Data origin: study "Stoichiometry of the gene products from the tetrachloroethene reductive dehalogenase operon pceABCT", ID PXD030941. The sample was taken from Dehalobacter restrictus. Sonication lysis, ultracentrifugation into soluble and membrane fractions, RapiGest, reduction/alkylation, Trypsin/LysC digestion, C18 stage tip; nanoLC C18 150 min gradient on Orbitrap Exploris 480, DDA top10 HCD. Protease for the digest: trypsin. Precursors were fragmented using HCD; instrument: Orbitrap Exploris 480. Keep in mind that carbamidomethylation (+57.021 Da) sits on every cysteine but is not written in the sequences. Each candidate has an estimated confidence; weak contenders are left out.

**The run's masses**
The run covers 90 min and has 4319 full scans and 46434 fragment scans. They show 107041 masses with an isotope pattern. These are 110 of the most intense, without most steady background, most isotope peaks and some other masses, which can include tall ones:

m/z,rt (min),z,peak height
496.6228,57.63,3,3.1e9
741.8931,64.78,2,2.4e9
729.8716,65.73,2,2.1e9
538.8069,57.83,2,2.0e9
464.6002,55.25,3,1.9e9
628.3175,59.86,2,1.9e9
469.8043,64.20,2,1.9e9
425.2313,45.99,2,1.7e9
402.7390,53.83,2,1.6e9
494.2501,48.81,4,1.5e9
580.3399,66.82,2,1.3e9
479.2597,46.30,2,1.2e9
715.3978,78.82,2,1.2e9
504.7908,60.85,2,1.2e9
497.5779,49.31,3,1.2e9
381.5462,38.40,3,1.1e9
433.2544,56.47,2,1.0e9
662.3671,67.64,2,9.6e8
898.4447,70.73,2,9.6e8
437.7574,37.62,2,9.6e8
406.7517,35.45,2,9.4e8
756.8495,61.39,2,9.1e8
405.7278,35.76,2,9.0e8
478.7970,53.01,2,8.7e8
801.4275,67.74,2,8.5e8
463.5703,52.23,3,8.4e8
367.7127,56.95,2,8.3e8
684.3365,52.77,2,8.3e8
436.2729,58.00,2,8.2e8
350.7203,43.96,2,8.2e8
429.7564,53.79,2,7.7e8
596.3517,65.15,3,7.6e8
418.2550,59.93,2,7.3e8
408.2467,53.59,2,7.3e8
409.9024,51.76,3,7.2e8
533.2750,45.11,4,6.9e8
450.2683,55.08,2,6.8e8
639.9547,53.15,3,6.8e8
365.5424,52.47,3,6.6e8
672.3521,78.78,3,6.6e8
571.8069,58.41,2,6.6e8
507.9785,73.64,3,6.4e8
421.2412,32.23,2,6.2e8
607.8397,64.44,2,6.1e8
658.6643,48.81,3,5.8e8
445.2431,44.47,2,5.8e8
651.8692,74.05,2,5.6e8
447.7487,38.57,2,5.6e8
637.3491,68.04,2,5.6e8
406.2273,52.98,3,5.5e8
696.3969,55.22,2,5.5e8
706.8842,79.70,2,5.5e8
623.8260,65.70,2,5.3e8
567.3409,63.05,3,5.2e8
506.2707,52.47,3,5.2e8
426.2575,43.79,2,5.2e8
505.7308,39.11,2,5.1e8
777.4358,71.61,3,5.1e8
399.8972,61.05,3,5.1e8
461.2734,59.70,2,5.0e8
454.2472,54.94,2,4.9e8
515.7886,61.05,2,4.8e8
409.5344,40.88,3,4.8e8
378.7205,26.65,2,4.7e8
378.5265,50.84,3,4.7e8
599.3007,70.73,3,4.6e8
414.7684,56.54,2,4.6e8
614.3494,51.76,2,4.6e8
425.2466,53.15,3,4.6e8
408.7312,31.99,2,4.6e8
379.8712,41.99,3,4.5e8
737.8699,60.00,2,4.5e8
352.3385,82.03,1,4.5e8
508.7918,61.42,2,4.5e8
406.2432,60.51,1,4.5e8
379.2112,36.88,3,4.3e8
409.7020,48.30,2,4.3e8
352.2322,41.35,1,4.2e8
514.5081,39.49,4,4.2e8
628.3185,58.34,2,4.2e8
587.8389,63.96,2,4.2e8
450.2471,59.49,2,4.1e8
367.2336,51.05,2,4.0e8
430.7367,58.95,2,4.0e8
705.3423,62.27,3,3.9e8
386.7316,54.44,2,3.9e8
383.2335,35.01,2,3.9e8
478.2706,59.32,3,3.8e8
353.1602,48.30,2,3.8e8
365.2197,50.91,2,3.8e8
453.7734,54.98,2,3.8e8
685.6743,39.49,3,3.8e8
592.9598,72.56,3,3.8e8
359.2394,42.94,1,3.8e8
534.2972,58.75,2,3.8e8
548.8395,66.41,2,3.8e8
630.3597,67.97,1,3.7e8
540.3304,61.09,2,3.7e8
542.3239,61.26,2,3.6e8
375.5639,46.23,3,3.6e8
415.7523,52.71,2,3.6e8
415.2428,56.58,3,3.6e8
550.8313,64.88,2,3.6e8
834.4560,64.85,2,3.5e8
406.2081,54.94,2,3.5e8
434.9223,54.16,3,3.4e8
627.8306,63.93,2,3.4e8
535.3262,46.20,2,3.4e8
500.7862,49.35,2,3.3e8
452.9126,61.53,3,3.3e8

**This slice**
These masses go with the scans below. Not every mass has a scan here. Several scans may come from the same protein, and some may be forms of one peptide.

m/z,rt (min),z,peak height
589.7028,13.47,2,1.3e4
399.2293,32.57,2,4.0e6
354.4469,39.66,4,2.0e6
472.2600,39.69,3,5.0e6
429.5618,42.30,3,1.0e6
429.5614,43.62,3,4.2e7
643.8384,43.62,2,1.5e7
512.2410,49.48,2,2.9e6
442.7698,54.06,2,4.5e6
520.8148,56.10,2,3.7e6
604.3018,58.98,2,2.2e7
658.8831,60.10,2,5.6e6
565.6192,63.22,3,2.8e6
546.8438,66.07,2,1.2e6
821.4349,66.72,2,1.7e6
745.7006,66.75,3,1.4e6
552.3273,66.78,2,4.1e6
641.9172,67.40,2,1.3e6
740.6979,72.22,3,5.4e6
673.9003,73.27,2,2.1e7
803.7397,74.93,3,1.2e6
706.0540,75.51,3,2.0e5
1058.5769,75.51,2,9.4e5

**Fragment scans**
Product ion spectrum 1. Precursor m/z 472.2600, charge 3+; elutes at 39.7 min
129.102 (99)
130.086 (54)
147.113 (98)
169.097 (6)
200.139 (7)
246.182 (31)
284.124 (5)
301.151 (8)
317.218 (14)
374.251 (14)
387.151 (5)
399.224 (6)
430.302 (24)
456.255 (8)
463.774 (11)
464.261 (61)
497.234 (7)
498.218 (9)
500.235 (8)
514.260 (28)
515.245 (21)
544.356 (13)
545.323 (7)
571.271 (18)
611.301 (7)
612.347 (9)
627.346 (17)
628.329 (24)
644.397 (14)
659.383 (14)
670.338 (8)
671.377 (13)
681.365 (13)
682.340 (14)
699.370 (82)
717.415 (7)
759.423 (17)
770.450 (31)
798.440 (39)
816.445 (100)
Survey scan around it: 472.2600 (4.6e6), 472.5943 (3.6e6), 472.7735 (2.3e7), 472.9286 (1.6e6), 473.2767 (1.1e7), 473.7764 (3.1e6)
Best candidate: VREELEDGIARK
Estimated confidence: 99%
Ions assigned: 147.11 y1 | 374.25 y3 | 544.36 y5 | 659.38 y6 | 514.26 b4 | 627.35 b5 | 129.10 y1-H2O | 130.09 y1-NH3 | 497.23 b4-NH3
Probably mixed in: KGDVDLAVK (2+, m/z 472.77): 246.18 y2 | 301.15 b3 | 317.22 y3 | 430.30 y4 | 515.25 b5 | 628.33 b6 | 644.40 y6 | 699.37 b7 | 759.42 y7 | 798.44 b8 | 816.45 y8

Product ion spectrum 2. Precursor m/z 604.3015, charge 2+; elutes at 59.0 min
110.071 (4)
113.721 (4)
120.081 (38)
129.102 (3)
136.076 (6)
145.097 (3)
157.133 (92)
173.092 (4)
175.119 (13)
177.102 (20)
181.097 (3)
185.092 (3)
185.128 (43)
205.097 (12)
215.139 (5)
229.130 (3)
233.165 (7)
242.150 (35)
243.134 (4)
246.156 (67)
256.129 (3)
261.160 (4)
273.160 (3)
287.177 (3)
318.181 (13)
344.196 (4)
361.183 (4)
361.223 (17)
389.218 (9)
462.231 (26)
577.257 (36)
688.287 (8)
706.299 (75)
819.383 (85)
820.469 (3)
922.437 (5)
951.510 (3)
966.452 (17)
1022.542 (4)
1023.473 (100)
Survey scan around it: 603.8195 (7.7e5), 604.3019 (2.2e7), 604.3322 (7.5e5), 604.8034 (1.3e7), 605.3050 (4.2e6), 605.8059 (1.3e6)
Best candidate: ALGFLEDTDAR
Estimated confidence: 99%
Ions assigned: 175.12 y1 | 246.16 y2 | 361.18 y3 | 462.23 y4 | 577.26 y5 | 706.30 y6 | 819.38 y7 | 966.45 y8 | 1023.47 y9 | 185.13 b2 | 242.15 b3 | 389.22 b4 | 229.13 y2-NH3 | 688.29 y6-H2O | 157.13 a2 | 361.22 a4 | 177.10 internal GF-CO | 205.10 internal GF | 215.14 internal LE-CO | 233.17 internal FL-CO | 243.13 internal LE | 261.16 internal FL | 318.18 internal LGF | 120.08 imm F

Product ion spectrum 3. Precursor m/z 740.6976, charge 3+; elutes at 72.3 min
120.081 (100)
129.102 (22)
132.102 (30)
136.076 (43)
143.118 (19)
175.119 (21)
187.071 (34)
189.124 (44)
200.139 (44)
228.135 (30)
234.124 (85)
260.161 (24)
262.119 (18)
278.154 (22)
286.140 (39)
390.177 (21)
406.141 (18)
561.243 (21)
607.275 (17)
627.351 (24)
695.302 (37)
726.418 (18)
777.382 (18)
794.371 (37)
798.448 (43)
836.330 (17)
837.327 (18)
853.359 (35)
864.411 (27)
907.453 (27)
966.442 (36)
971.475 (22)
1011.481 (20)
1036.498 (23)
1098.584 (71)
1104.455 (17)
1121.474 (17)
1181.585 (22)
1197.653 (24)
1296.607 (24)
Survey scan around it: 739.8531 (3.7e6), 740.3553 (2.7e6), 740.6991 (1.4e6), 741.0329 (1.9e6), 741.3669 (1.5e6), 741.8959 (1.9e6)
Best candidate: NFQLNLGHN[Deamidated]GIFSGLAEEMK
Estimated confidence: 95%
Ions assigned: 278.15 y2 | 607.28 y5 | 777.38 y7 | 864.41 y8 | 1011.48 y9 | 1181.59 y11 | 1296.61 y12 | 262.12 b2 | 390.18 b3 | 907.45 b17 2+ | 129.10 y1-H2O | 971.48 y18-NH3 2+ | 234.12 a2 | 286.14 internal N[Deamidated]GI | 120.08 imm F

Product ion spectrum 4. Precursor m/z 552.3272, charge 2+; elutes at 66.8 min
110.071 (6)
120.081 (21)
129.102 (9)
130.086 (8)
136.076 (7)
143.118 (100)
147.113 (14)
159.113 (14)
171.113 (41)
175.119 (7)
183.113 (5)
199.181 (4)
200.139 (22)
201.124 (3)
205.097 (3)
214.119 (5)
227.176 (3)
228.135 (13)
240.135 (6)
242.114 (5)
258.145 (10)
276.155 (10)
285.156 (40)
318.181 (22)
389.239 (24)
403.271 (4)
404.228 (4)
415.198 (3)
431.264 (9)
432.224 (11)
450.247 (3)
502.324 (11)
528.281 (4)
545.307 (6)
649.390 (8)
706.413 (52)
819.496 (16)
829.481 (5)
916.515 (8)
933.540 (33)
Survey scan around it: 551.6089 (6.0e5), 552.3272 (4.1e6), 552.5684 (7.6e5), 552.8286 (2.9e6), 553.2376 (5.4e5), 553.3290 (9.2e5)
Best candidate: AVNLGFILEK
Estimated confidence: 99%
Ions assigned: 147.11 y1 | 276.16 y2 | 389.24 y3 | 502.32 y4 | 649.39 y5 | 706.41 y6 | 819.50 y7 | 933.54 y8 | 171.11 b2 | 285.16 b3 | 129.10 y1-H2O | 130.09 y1-NH3 | 258.15 y2-H2O | 916.52 y8-NH3 | 143.12 a2 | 199.18 internal IL-CO | 200.14 internal NL-CO | 205.10 internal GF | 214.12 internal VN | 227.18 internal IL | 228.14 internal NL | 318.18 internal LGF | 431.26 internal LGFI | 432.22 internal NLGF | 120.08 imm F

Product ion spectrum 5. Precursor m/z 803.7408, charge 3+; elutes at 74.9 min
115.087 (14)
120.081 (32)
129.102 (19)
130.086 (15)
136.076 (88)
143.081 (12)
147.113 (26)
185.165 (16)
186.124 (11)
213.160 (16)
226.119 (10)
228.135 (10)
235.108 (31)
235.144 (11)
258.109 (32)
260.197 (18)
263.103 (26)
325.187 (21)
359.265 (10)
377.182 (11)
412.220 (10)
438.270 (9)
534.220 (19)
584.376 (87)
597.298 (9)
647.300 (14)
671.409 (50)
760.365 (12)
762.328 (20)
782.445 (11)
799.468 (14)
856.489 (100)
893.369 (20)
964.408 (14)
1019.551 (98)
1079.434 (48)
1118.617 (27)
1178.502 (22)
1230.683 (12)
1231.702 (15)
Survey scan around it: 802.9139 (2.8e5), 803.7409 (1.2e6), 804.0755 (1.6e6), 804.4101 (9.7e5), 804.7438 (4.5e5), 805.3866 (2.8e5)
Best candidate: AADFELDMADVLVYGQSPGAVIK
Estimated confidence: 99%
Ions assigned: 147.11 y1 | 260.20 y2 | 359.27 y3 | 584.38 y6 | 671.41 y7 | 799.47 y8 | 856.49 y9 | 1019.55 y10 | 1118.62 y11 | 1231.70 y12 | 143.08 b2 | 258.11 b3 | 534.22 b5 | 647.30 b6 | 762.33 b7 | 893.37 b8 | 964.41 b9 | 1079.43 b10 | 1178.50 b11 | 129.10 y1-H2O | 130.09 y1-NH3 | 782.45 y8-NH3 | 115.09 a2 | 185.17 internal VL-CO | 213.16 internal VL | 226.12 internal PGA | 228.14 internal GAV | 235.11 internal DF-CO | 263.10 internal DF | 325.19 internal PGAV | 438.27 internal PGAVI | 120.08 imm F | 136.08 imm Y

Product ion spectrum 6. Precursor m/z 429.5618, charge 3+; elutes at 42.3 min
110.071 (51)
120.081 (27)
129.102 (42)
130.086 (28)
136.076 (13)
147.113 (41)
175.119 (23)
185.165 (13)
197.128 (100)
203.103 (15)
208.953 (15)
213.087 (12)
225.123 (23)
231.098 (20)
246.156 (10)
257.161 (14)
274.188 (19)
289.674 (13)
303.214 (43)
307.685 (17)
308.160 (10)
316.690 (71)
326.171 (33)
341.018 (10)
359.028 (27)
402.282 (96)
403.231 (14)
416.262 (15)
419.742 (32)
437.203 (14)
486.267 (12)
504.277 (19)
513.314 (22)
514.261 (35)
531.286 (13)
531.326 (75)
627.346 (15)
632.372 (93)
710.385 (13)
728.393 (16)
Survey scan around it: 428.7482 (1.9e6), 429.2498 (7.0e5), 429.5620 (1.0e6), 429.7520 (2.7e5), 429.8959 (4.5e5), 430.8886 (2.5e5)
Compared with scan 1, this peptide measures about 128.09 Da lighter. Recurring here: that scan's b4 and b5. Shifted by that mass: that scan's y3 to 246.16 (y2 here), y5 to 416.26 (y4 here), y6 to 531.29 (y5 here).
Best candidate: VREELEDGIAR
Estimated confidence: 90%
Ions assigned: 175.12 y1 | 246.16 y2 | 416.26 y4 | 531.29 y5 | 514.26 b4 | 627.35 b5 | 120.08 b2-NH3 2+ | 486.27 a4

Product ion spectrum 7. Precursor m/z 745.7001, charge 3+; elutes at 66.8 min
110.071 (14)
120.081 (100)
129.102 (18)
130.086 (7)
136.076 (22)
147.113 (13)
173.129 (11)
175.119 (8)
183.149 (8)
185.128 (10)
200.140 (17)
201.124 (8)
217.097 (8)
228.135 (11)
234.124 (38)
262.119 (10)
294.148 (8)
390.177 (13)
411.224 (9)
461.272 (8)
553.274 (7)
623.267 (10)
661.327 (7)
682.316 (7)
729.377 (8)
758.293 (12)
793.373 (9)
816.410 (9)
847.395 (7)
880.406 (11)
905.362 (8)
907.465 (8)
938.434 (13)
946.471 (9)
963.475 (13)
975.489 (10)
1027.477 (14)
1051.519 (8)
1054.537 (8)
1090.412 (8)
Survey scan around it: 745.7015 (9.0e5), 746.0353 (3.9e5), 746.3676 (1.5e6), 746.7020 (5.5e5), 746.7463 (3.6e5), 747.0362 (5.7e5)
Best candidate: NFQLNLGHNGIFSGLAEEM[Oxidation]K
Estimated confidence: 90%
Ions assigned: 147.11 y1 | 294.15 y2 | 623.27 y5 | 793.37 y7 | 880.41 y8 | 1027.48 y9 | 262.12 b2 | 390.18 b3 | 129.10 y1-H2O | 130.09 y1-NH3 | 729.38 y7-CH4SO | 816.41 y8-CH4SO | 963.48 y9-CH4SO | 234.12 a2 | 185.13 internal LA | 200.14 internal LN-CO | 228.14 internal LN | 110.07 imm H | 120.08 imm F

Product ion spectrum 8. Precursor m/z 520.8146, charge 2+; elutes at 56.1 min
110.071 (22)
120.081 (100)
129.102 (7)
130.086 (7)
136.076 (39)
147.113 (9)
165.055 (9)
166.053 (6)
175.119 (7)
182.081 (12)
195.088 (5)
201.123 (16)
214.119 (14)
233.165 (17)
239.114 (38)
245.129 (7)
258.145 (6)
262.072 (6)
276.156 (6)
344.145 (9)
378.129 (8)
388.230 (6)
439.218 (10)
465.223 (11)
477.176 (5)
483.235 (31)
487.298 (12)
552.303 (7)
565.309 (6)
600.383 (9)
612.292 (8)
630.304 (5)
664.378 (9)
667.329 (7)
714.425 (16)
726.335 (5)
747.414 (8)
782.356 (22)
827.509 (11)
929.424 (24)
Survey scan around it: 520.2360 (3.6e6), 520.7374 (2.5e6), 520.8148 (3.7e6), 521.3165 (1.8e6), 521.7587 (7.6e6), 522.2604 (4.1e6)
Best candidate: VNLNIVVNR
Estimated confidence: 90%
Ions assigned: 175.12 y1 | 388.23 y3 | 487.30 y4 | 600.38 y5 | 714.43 y6 | 827.51 y7 | 214.12 b2

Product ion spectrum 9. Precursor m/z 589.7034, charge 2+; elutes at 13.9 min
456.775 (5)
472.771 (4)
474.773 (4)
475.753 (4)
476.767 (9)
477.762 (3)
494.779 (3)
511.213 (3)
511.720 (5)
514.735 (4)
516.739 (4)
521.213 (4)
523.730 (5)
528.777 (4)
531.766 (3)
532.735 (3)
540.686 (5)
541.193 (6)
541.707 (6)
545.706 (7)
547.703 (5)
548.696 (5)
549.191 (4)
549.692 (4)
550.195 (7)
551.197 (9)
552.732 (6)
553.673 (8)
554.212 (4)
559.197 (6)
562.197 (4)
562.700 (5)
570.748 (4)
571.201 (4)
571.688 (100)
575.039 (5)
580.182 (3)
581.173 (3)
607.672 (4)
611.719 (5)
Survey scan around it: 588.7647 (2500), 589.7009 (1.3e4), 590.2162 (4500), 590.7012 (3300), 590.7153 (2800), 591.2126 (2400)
Best candidate: not identified

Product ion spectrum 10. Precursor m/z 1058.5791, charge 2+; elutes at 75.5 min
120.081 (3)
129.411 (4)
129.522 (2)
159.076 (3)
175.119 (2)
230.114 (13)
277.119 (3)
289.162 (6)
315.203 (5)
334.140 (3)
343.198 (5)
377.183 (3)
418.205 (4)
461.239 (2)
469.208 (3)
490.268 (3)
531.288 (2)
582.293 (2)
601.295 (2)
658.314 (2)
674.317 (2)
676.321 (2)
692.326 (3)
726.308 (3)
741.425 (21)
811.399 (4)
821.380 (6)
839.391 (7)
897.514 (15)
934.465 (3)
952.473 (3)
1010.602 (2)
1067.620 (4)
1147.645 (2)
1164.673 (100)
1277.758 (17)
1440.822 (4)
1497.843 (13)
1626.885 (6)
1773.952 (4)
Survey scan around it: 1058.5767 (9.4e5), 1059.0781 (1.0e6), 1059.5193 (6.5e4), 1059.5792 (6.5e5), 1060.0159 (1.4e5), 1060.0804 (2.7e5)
Best candidate: TGAIFEGYLPGIGVPLIEGGR
Estimated confidence: 99%
Ions assigned: 175.12 y1 | 289.16 y3 | 418.21 y4 | 531.29 y5 | 741.43 y7 | 897.51 y9 | 1010.60 y10 | 1067.62 y11 | 1164.67 y12 | 1277.76 y13 | 1440.82 y14 | 1497.84 y15 | 1626.89 y16 | 1773.95 y17 | 159.08 b2 | 230.11 b3 | 343.20 b4 | 490.27 b5 | 839.39 b8 | 952.47 b9 | 1147.65 y12-NH3 | 601.30 b6-H2O | 658.31 b7-H2O | 821.38 b8-H2O | 934.47 b9-H2O | 315.20 a4 | 811.40 a8 | 277.12 internal FE | 334.14 internal FEG | 461.24 internal AIFE | 120.08 imm F

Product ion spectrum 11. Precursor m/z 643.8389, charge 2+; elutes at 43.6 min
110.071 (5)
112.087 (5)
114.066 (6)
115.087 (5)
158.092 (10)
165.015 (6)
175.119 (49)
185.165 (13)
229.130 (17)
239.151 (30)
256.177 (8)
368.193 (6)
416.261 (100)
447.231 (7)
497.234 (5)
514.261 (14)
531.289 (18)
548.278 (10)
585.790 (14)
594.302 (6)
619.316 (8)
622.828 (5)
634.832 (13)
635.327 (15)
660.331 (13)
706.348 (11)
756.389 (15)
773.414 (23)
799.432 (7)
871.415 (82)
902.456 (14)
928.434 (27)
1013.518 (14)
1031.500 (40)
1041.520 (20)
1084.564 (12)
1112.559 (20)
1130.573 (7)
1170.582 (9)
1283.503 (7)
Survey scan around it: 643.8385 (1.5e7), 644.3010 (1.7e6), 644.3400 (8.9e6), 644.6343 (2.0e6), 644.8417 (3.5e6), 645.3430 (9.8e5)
The same neutral mass as scan 6, in a different charge state. Recurring here: scan 6's b4, y1, y4 and y5.
Best candidate: VREELEDGIAR
Estimated confidence: 99%
Ions assigned: 175.12 y1 | 416.26 y4 | 531.29 y5 | 660.33 y6 | 773.41 y7 | 902.46 y8 | 1031.50 y9 | 594.30 y10 2+ | 256.18 b2 | 514.26 b4 | 756.39 b6 | 871.42 b7 | 928.43 b8 | 1041.52 b9 | 1112.56 b10 | 158.09 y1-NH3 | 229.13 y2-NH3 | 1170.58 y10-NH3 | 585.79 y10-NH3 2+ | 239.15 b2-NH3 | 368.19 b3-NH3 | 497.23 b4-NH3 | 1084.56 a10 | 634.83 precursor-H2O 2+ | 635.33 precursor-NH3 2+ | 112.09 imm R-NH3

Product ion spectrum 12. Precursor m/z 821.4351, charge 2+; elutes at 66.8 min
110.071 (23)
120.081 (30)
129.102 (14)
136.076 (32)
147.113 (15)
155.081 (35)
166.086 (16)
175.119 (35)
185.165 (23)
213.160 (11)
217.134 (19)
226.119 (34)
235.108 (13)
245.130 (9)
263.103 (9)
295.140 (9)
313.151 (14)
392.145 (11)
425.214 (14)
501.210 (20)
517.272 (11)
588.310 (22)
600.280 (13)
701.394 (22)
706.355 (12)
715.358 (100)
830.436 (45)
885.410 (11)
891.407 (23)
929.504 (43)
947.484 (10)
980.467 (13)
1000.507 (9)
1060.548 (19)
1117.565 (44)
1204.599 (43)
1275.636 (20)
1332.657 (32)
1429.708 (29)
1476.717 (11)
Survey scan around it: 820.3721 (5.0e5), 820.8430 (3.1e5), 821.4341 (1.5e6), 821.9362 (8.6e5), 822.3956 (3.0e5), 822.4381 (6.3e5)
Best candidate: VLPGASGMVELANLDR
Estimated confidence: 99%
Ions assigned: 175.12 y1 | 517.27 y4 | 588.31 y5 | 701.39 y6 | 830.44 y7 | 929.50 y8 | 1060.55 y9 | 1117.57 y10 | 1204.60 y11 | 1275.64 y12 | 1332.66 y13 | 1429.71 y14 | 715.36 y14 2+ | 213.16 b2 | 706.36 y14-H2O 2+ | 185.17 a2 | 155.08 internal PG | 226.12 internal PGA | 313.15 internal PGAS | 501.21 internal PGASGM

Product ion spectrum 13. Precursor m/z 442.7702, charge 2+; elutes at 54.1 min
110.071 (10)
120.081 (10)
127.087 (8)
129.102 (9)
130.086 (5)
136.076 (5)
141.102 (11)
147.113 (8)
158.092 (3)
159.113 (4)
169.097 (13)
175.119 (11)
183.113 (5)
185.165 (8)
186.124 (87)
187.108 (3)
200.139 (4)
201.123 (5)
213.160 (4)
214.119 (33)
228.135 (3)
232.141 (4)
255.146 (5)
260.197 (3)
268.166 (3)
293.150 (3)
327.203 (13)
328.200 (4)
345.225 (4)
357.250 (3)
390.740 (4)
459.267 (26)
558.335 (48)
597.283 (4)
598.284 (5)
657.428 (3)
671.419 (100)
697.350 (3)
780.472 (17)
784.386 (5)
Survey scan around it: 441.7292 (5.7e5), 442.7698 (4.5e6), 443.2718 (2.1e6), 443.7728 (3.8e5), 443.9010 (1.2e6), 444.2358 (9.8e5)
Best candidate: NVLVNLGR
Estimated confidence: 99%
Ions assigned: 175.12 y1 | 232.14 y2 | 345.23 y3 | 459.27 y4 | 558.34 y5 | 671.42 y6 | 214.12 b2 | 327.20 b3 | 158.09 y1-NH3 | 328.20 y3-NH3 | 186.12 a2 | 185.17 internal VL-CO | 200.14 internal NL-CO | 213.16 internal VL | 228.14 internal NL

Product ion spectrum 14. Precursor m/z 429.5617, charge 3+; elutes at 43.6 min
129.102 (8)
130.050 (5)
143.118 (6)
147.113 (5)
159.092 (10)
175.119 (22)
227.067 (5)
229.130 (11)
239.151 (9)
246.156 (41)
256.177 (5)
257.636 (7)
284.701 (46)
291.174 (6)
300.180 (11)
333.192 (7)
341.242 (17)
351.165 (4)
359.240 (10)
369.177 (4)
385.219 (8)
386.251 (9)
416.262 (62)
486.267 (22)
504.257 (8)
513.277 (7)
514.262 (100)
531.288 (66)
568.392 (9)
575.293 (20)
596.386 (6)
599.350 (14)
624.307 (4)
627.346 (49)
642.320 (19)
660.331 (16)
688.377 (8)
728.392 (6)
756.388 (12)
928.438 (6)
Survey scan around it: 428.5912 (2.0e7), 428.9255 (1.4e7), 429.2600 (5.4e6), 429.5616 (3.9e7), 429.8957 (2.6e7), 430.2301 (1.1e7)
The same neutral mass as scan 11, at another charge and at about the same time. Recurring here: that scan's b2, b4, b6, b8, y1, y4, y5 and y6.
Best candidate: VREELEDGIAR
Estimated confidence: 99%
Ions assigned: 175.12 y1 | 246.16 y2 | 359.24 y3 | 416.26 y4 | 531.29 y5 | 660.33 y6 | 256.18 b2 | 385.22 b3 | 514.26 b4 | 257.64 b4 2+ | 627.35 b5 | 756.39 b6 | 928.44 b8 | 229.13 y2-NH3 | 513.28 y5-H2O | 642.32 y6-H2O | 239.15 b2-NH3 | 486.27 a4 | 599.35 a5 | 728.39 a6
Probably mixed in: TRKPIIAGNWK (3+, m/z 428.59): 147.11 y1 | 333.19 y2 | 386.25 b3 | 504.26 y4 | 575.29 y5 | 596.39 b5 | 688.38 y6

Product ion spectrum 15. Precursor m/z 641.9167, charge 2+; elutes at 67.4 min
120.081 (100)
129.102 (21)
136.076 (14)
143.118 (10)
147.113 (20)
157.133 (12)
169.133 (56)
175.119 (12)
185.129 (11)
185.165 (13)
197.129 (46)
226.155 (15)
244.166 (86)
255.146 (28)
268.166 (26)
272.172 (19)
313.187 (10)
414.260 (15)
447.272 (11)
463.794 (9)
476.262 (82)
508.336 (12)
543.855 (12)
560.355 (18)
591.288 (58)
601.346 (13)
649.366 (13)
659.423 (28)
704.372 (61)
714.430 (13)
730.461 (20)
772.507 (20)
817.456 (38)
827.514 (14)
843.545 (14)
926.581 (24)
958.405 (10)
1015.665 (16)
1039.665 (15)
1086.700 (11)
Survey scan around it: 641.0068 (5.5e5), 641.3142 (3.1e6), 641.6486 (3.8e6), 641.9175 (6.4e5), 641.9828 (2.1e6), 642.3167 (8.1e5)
Best candidate: PVAPVHILVIPK
Estimated confidence: 50%
Other contenders: PVAPVHLLVIPK (prob. 50%)
I/L variants: identical fragment masses.
Ions assigned (top candidate): 147.11 y1 | 244.17 y2 | 1015.67 y9 | 508.34 y9 2+ | 1086.70 y10 | 543.86 y10 2+ | 197.13 b2 | 268.17 b3 | 601.35 b6 | 714.43 b7 | 827.51 b8 | 414.26 b8 2+ | 926.58 b9 | 463.79 b9 2+ | 1039.67 b10 | 129.10 y1-H2O | 226.16 y2-H2O | 169.13 a2 | 447.27 internal PVHI | 560.36 internal PVHIL | 659.42 internal PVHILV

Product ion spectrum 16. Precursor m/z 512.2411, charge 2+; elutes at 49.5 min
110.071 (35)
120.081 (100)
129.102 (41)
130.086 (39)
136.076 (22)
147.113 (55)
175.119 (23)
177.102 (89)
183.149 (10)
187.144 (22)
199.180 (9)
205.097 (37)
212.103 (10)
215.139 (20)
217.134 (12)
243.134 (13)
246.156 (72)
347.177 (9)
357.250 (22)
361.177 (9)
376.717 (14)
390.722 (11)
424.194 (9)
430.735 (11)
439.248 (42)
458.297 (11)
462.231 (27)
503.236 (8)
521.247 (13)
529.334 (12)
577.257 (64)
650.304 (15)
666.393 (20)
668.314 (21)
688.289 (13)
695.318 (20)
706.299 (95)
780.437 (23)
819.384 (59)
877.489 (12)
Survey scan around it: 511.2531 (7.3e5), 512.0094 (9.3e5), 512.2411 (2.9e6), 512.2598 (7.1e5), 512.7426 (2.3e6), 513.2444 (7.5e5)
Relative to scan 2, this peptide measures about 184.12 Da lighter. The peaks in common include that scan's y1, y2, y4, y5, y6 and y7. Shifted by that mass: that scan's b4 to 205.10 (b2 here).
Best candidate: GFLEDTDAR
Estimated confidence: 99%
Ions assigned: 175.12 y1 | 246.16 y2 | 462.23 y4 | 577.26 y5 | 706.30 y6 | 819.38 y7 | 205.10 b2 | 688.29 y6-H2O | 177.10 a2 | 503.24 precursor-H2O 2+ | 215.14 internal LE-CO | 243.13 internal LE | 120.08 imm F

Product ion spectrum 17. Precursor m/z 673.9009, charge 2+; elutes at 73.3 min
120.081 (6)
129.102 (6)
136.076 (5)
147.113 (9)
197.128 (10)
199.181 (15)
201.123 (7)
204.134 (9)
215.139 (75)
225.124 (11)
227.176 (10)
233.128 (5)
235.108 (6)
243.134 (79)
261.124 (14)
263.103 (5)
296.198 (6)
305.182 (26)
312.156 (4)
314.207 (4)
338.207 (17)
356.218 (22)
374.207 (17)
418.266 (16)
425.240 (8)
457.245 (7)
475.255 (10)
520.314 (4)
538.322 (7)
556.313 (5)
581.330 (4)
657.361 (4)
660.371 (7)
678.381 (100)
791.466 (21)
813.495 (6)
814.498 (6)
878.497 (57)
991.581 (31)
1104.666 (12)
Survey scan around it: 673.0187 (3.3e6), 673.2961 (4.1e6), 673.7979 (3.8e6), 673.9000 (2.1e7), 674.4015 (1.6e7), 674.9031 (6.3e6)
Best candidate: ELLLSLPYLTGK
Estimated confidence: 99%
Ions assigned: 147.11 y1 | 204.13 y2 | 305.18 y3 | 418.27 y4 | 581.33 y5 | 678.38 y6 | 791.47 y7 | 878.50 y8 | 991.58 y9 | 1104.67 y10 | 243.13 b2 | 356.22 b3 | 129.10 y1-H2O | 660.37 y6-H2O | 225.12 b2-H2O | 338.21 b3-H2O | 538.32 b5-H2O | 215.14 a2 | 199.18 internal LL-CO | 201.12 internal LS | 227.18 internal LL | 233.13 internal PY-CO | 261.12 internal PY | 296.20 internal LLS-H2O | 314.21 internal LLS | 374.21 internal LPY | 475.26 internal PYLT | 136.08 imm Y

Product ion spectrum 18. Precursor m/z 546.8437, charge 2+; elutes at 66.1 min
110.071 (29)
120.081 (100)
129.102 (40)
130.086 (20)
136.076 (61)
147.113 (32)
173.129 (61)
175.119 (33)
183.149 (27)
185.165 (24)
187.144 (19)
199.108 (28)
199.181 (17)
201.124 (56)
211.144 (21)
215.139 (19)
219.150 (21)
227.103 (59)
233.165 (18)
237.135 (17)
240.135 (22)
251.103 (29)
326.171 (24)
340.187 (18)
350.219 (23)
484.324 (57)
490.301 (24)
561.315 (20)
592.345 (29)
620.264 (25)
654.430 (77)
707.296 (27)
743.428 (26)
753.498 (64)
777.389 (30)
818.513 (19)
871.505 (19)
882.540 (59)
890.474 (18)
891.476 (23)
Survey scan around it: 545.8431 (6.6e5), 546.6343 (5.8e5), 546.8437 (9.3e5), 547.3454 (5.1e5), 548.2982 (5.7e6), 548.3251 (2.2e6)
Best candidate: LPEVGIPVLR
Estimated confidence: 99%
Ions assigned: 175.12 y1 | 484.32 y4 | 654.43 y6 | 753.50 y7 | 882.54 y8 | 490.30 y9 2+ | 211.14 b2 | 340.19 b3 | 183.15 a2 | 326.17 internal PEV

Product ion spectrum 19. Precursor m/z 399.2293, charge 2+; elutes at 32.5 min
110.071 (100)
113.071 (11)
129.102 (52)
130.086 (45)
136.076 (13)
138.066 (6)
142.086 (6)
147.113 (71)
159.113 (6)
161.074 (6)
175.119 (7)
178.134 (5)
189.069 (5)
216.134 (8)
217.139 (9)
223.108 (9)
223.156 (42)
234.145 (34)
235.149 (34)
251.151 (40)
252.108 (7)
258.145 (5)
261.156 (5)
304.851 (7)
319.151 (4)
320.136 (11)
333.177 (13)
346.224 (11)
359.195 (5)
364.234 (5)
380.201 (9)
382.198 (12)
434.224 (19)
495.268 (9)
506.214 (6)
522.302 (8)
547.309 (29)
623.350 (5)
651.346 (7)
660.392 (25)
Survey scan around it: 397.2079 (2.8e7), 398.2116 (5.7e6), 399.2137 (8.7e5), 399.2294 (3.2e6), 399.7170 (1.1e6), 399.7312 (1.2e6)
Best candidate: HLLTGEK
Estimated confidence: 99%
Ions assigned: 147.11 y1 | 333.18 y3 | 434.22 y4 | 547.31 y5 | 660.39 y6 | 251.15 b2 | 364.23 b3 | 522.30 b5 | 651.35 b6 | 129.10 y1-H2O | 130.09 y1-NH3 | 258.15 y2-H2O | 346.22 b3-H2O | 223.16 a2 | 623.35 a6 | 110.07 imm H

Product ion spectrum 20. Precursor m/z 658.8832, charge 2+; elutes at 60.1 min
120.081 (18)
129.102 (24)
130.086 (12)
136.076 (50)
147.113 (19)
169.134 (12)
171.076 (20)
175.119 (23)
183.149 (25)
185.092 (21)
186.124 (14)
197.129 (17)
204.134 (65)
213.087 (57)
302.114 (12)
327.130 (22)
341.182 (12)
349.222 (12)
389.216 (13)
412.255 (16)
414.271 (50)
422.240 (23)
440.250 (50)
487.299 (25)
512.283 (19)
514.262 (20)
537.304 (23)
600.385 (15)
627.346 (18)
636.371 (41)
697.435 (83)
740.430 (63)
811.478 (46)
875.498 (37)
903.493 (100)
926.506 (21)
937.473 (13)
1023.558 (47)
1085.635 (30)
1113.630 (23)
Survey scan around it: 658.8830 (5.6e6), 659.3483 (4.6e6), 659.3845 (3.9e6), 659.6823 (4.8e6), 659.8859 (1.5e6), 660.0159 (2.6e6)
Best candidate: RIEDILYPIGK
Estimated confidence: 99%
Ions assigned: 147.11 y1 | 204.13 y2 | 414.27 y4 | 514.26 b4 | 627.35 b5 | 740.43 b6 | 903.49 b7 | 1113.63 b9 | 129.10 y1-H2O | 130.09 y1-NH3 | 186.12 y2-H2O | 875.50 a7 | 1085.64 a9 | 136.08 imm Y

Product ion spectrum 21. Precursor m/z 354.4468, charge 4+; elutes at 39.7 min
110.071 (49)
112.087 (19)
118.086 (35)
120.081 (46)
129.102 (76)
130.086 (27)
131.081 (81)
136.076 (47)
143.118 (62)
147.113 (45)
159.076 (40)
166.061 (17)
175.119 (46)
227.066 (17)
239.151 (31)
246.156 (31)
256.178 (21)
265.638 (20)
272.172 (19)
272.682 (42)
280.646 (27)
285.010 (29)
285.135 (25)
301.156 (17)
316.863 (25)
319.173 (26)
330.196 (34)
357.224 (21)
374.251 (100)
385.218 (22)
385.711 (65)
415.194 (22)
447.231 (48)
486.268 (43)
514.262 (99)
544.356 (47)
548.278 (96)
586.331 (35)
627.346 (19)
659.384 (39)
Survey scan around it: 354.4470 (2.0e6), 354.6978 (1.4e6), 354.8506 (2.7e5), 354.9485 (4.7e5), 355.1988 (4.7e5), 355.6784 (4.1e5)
Same neutral mass as scan 1, at another charge and at about the same time. Shared peaks include scan 1's b4, b5, y1, y3, y5 and y6.
Best candidate: VREELEDGIARK
Estimated confidence: 99%
Ions assigned: 147.11 y1 | 374.25 y3 | 544.36 y5 | 272.68 y5 2+ | 659.38 y6 | 330.20 y6 2+ | 256.18 b2 | 385.22 b3 | 514.26 b4 | 627.35 b5 | 129.10 y1-H2O | 130.09 y1-NH3 | 385.71 y7-H2O 2+ | 239.15 b2-NH3 | 120.08 b2-NH3 2+ | 357.22 a3 | 486.27 a4 | 415.19 internal REE | 112.09 imm R-NH3

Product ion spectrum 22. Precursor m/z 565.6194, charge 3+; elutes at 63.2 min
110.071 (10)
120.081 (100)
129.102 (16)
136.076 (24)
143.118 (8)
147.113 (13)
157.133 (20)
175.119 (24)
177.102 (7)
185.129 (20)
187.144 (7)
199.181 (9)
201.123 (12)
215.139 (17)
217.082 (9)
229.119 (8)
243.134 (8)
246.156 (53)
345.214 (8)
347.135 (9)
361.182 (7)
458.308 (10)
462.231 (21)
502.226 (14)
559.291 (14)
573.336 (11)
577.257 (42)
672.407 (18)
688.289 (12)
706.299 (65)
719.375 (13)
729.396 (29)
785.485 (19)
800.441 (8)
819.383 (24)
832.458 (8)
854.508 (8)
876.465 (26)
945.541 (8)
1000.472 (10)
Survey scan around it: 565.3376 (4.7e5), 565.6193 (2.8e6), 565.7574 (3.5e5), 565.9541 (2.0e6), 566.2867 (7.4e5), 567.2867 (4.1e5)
Relative to scan 2, the neutral mass is about 487.25 Da heavier. Shared peaks include scan 2's y1, y2, y3, y4, y5, y6 and y7. Moved by the same mass: that scan's b3 to 729.40 (b7 here), b4 to 876.47 (b8 here).
Best candidate: KVEMALGFLEDTDAR
Estimated confidence: 99%
Ions assigned: 175.12 y1 | 246.16 y2 | 361.18 y3 | 462.23 y4 | 577.26 y5 | 706.30 y6 | 819.38 y7 | 559.29 b5 | 729.40 b7 | 876.47 b8 | 688.29 y6-H2O | 157.13 internal AL-CO | 185.13 internal AL | 201.12 internal VE-CO | 215.14 internal LE-CO | 217.08 internal DT | 229.12 internal VE | 243.13 internal LE | 120.08 imm F

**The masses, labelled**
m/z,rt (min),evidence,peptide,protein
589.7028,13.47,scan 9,not assigned,-
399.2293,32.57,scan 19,HLLTGEK,AAA family ATPase (A0A857DM95)
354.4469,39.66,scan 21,VREELEDGIARK,hisZ
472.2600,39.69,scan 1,VREELEDGIARK,hisZ
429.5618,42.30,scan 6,VREELEDGIAR,hisZ
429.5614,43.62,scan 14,VREELEDGIAR,hisZ
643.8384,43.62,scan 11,VREELEDGIAR,hisZ
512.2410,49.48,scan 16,GFLEDTDAR,hisZ
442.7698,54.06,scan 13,NVLVNLGR,AAA family ATPase (A0A857DM95)
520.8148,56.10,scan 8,VNLNIVVNR,AAA family ATPase (A0A857DM95)
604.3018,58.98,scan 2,ALGFLEDTDAR,hisZ
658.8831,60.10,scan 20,RIEDILYPIGK,AAA family ATPase (A0A857DM95)
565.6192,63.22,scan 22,KVEMALGFLEDTDAR,hisZ
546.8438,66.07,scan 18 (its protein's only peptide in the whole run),LPEVGIPVLR,rsfS (rests on one peptide)
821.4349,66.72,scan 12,VLPGASGMVELANLDR,AAA family ATPase (A0A857DM95)
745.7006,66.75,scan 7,NFQLNLGHNGIFSGLAEEM[Oxidation]K,hisZ
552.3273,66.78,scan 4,AVNLGFILEK,hisZ
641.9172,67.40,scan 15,PVAPVHILVIPK (I or L uncertain),-
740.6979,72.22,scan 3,NFQLNLGHN[Deamidated]GIFSGLAEEMK,hisZ
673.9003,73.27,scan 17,ELLLSLPYLTGK,hisZ
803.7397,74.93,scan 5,AADFELDMADVLVYGQSPGAVIK,hisZ
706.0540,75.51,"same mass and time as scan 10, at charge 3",TGAIFEGYLPGIGVPLIEGGR,hisZ
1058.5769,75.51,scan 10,TGAIFEGYLPGIGVPLIEGGR,hisZ

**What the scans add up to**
- Scans 1, 2, 3, 4, 5, 6, 7, 10, 11, 14, 16, 17, 21 and 22: 10 peptides of ATP phosphoribosyltransferase regulatory subunit (hisZ, A0A857DJK5). These scans cover residues 154-173, 178-189, 209-220, 273-293, 311-343 and 354-368 of its 386 residues.
- Scans 8, 12, 13, 19 and 20: 5 peptides of AAA family ATPase (GQ588_11550, A0A857DM95). These scans cover residues 81-98, 102-117, 122-129 and 187-195 of its 288 residues.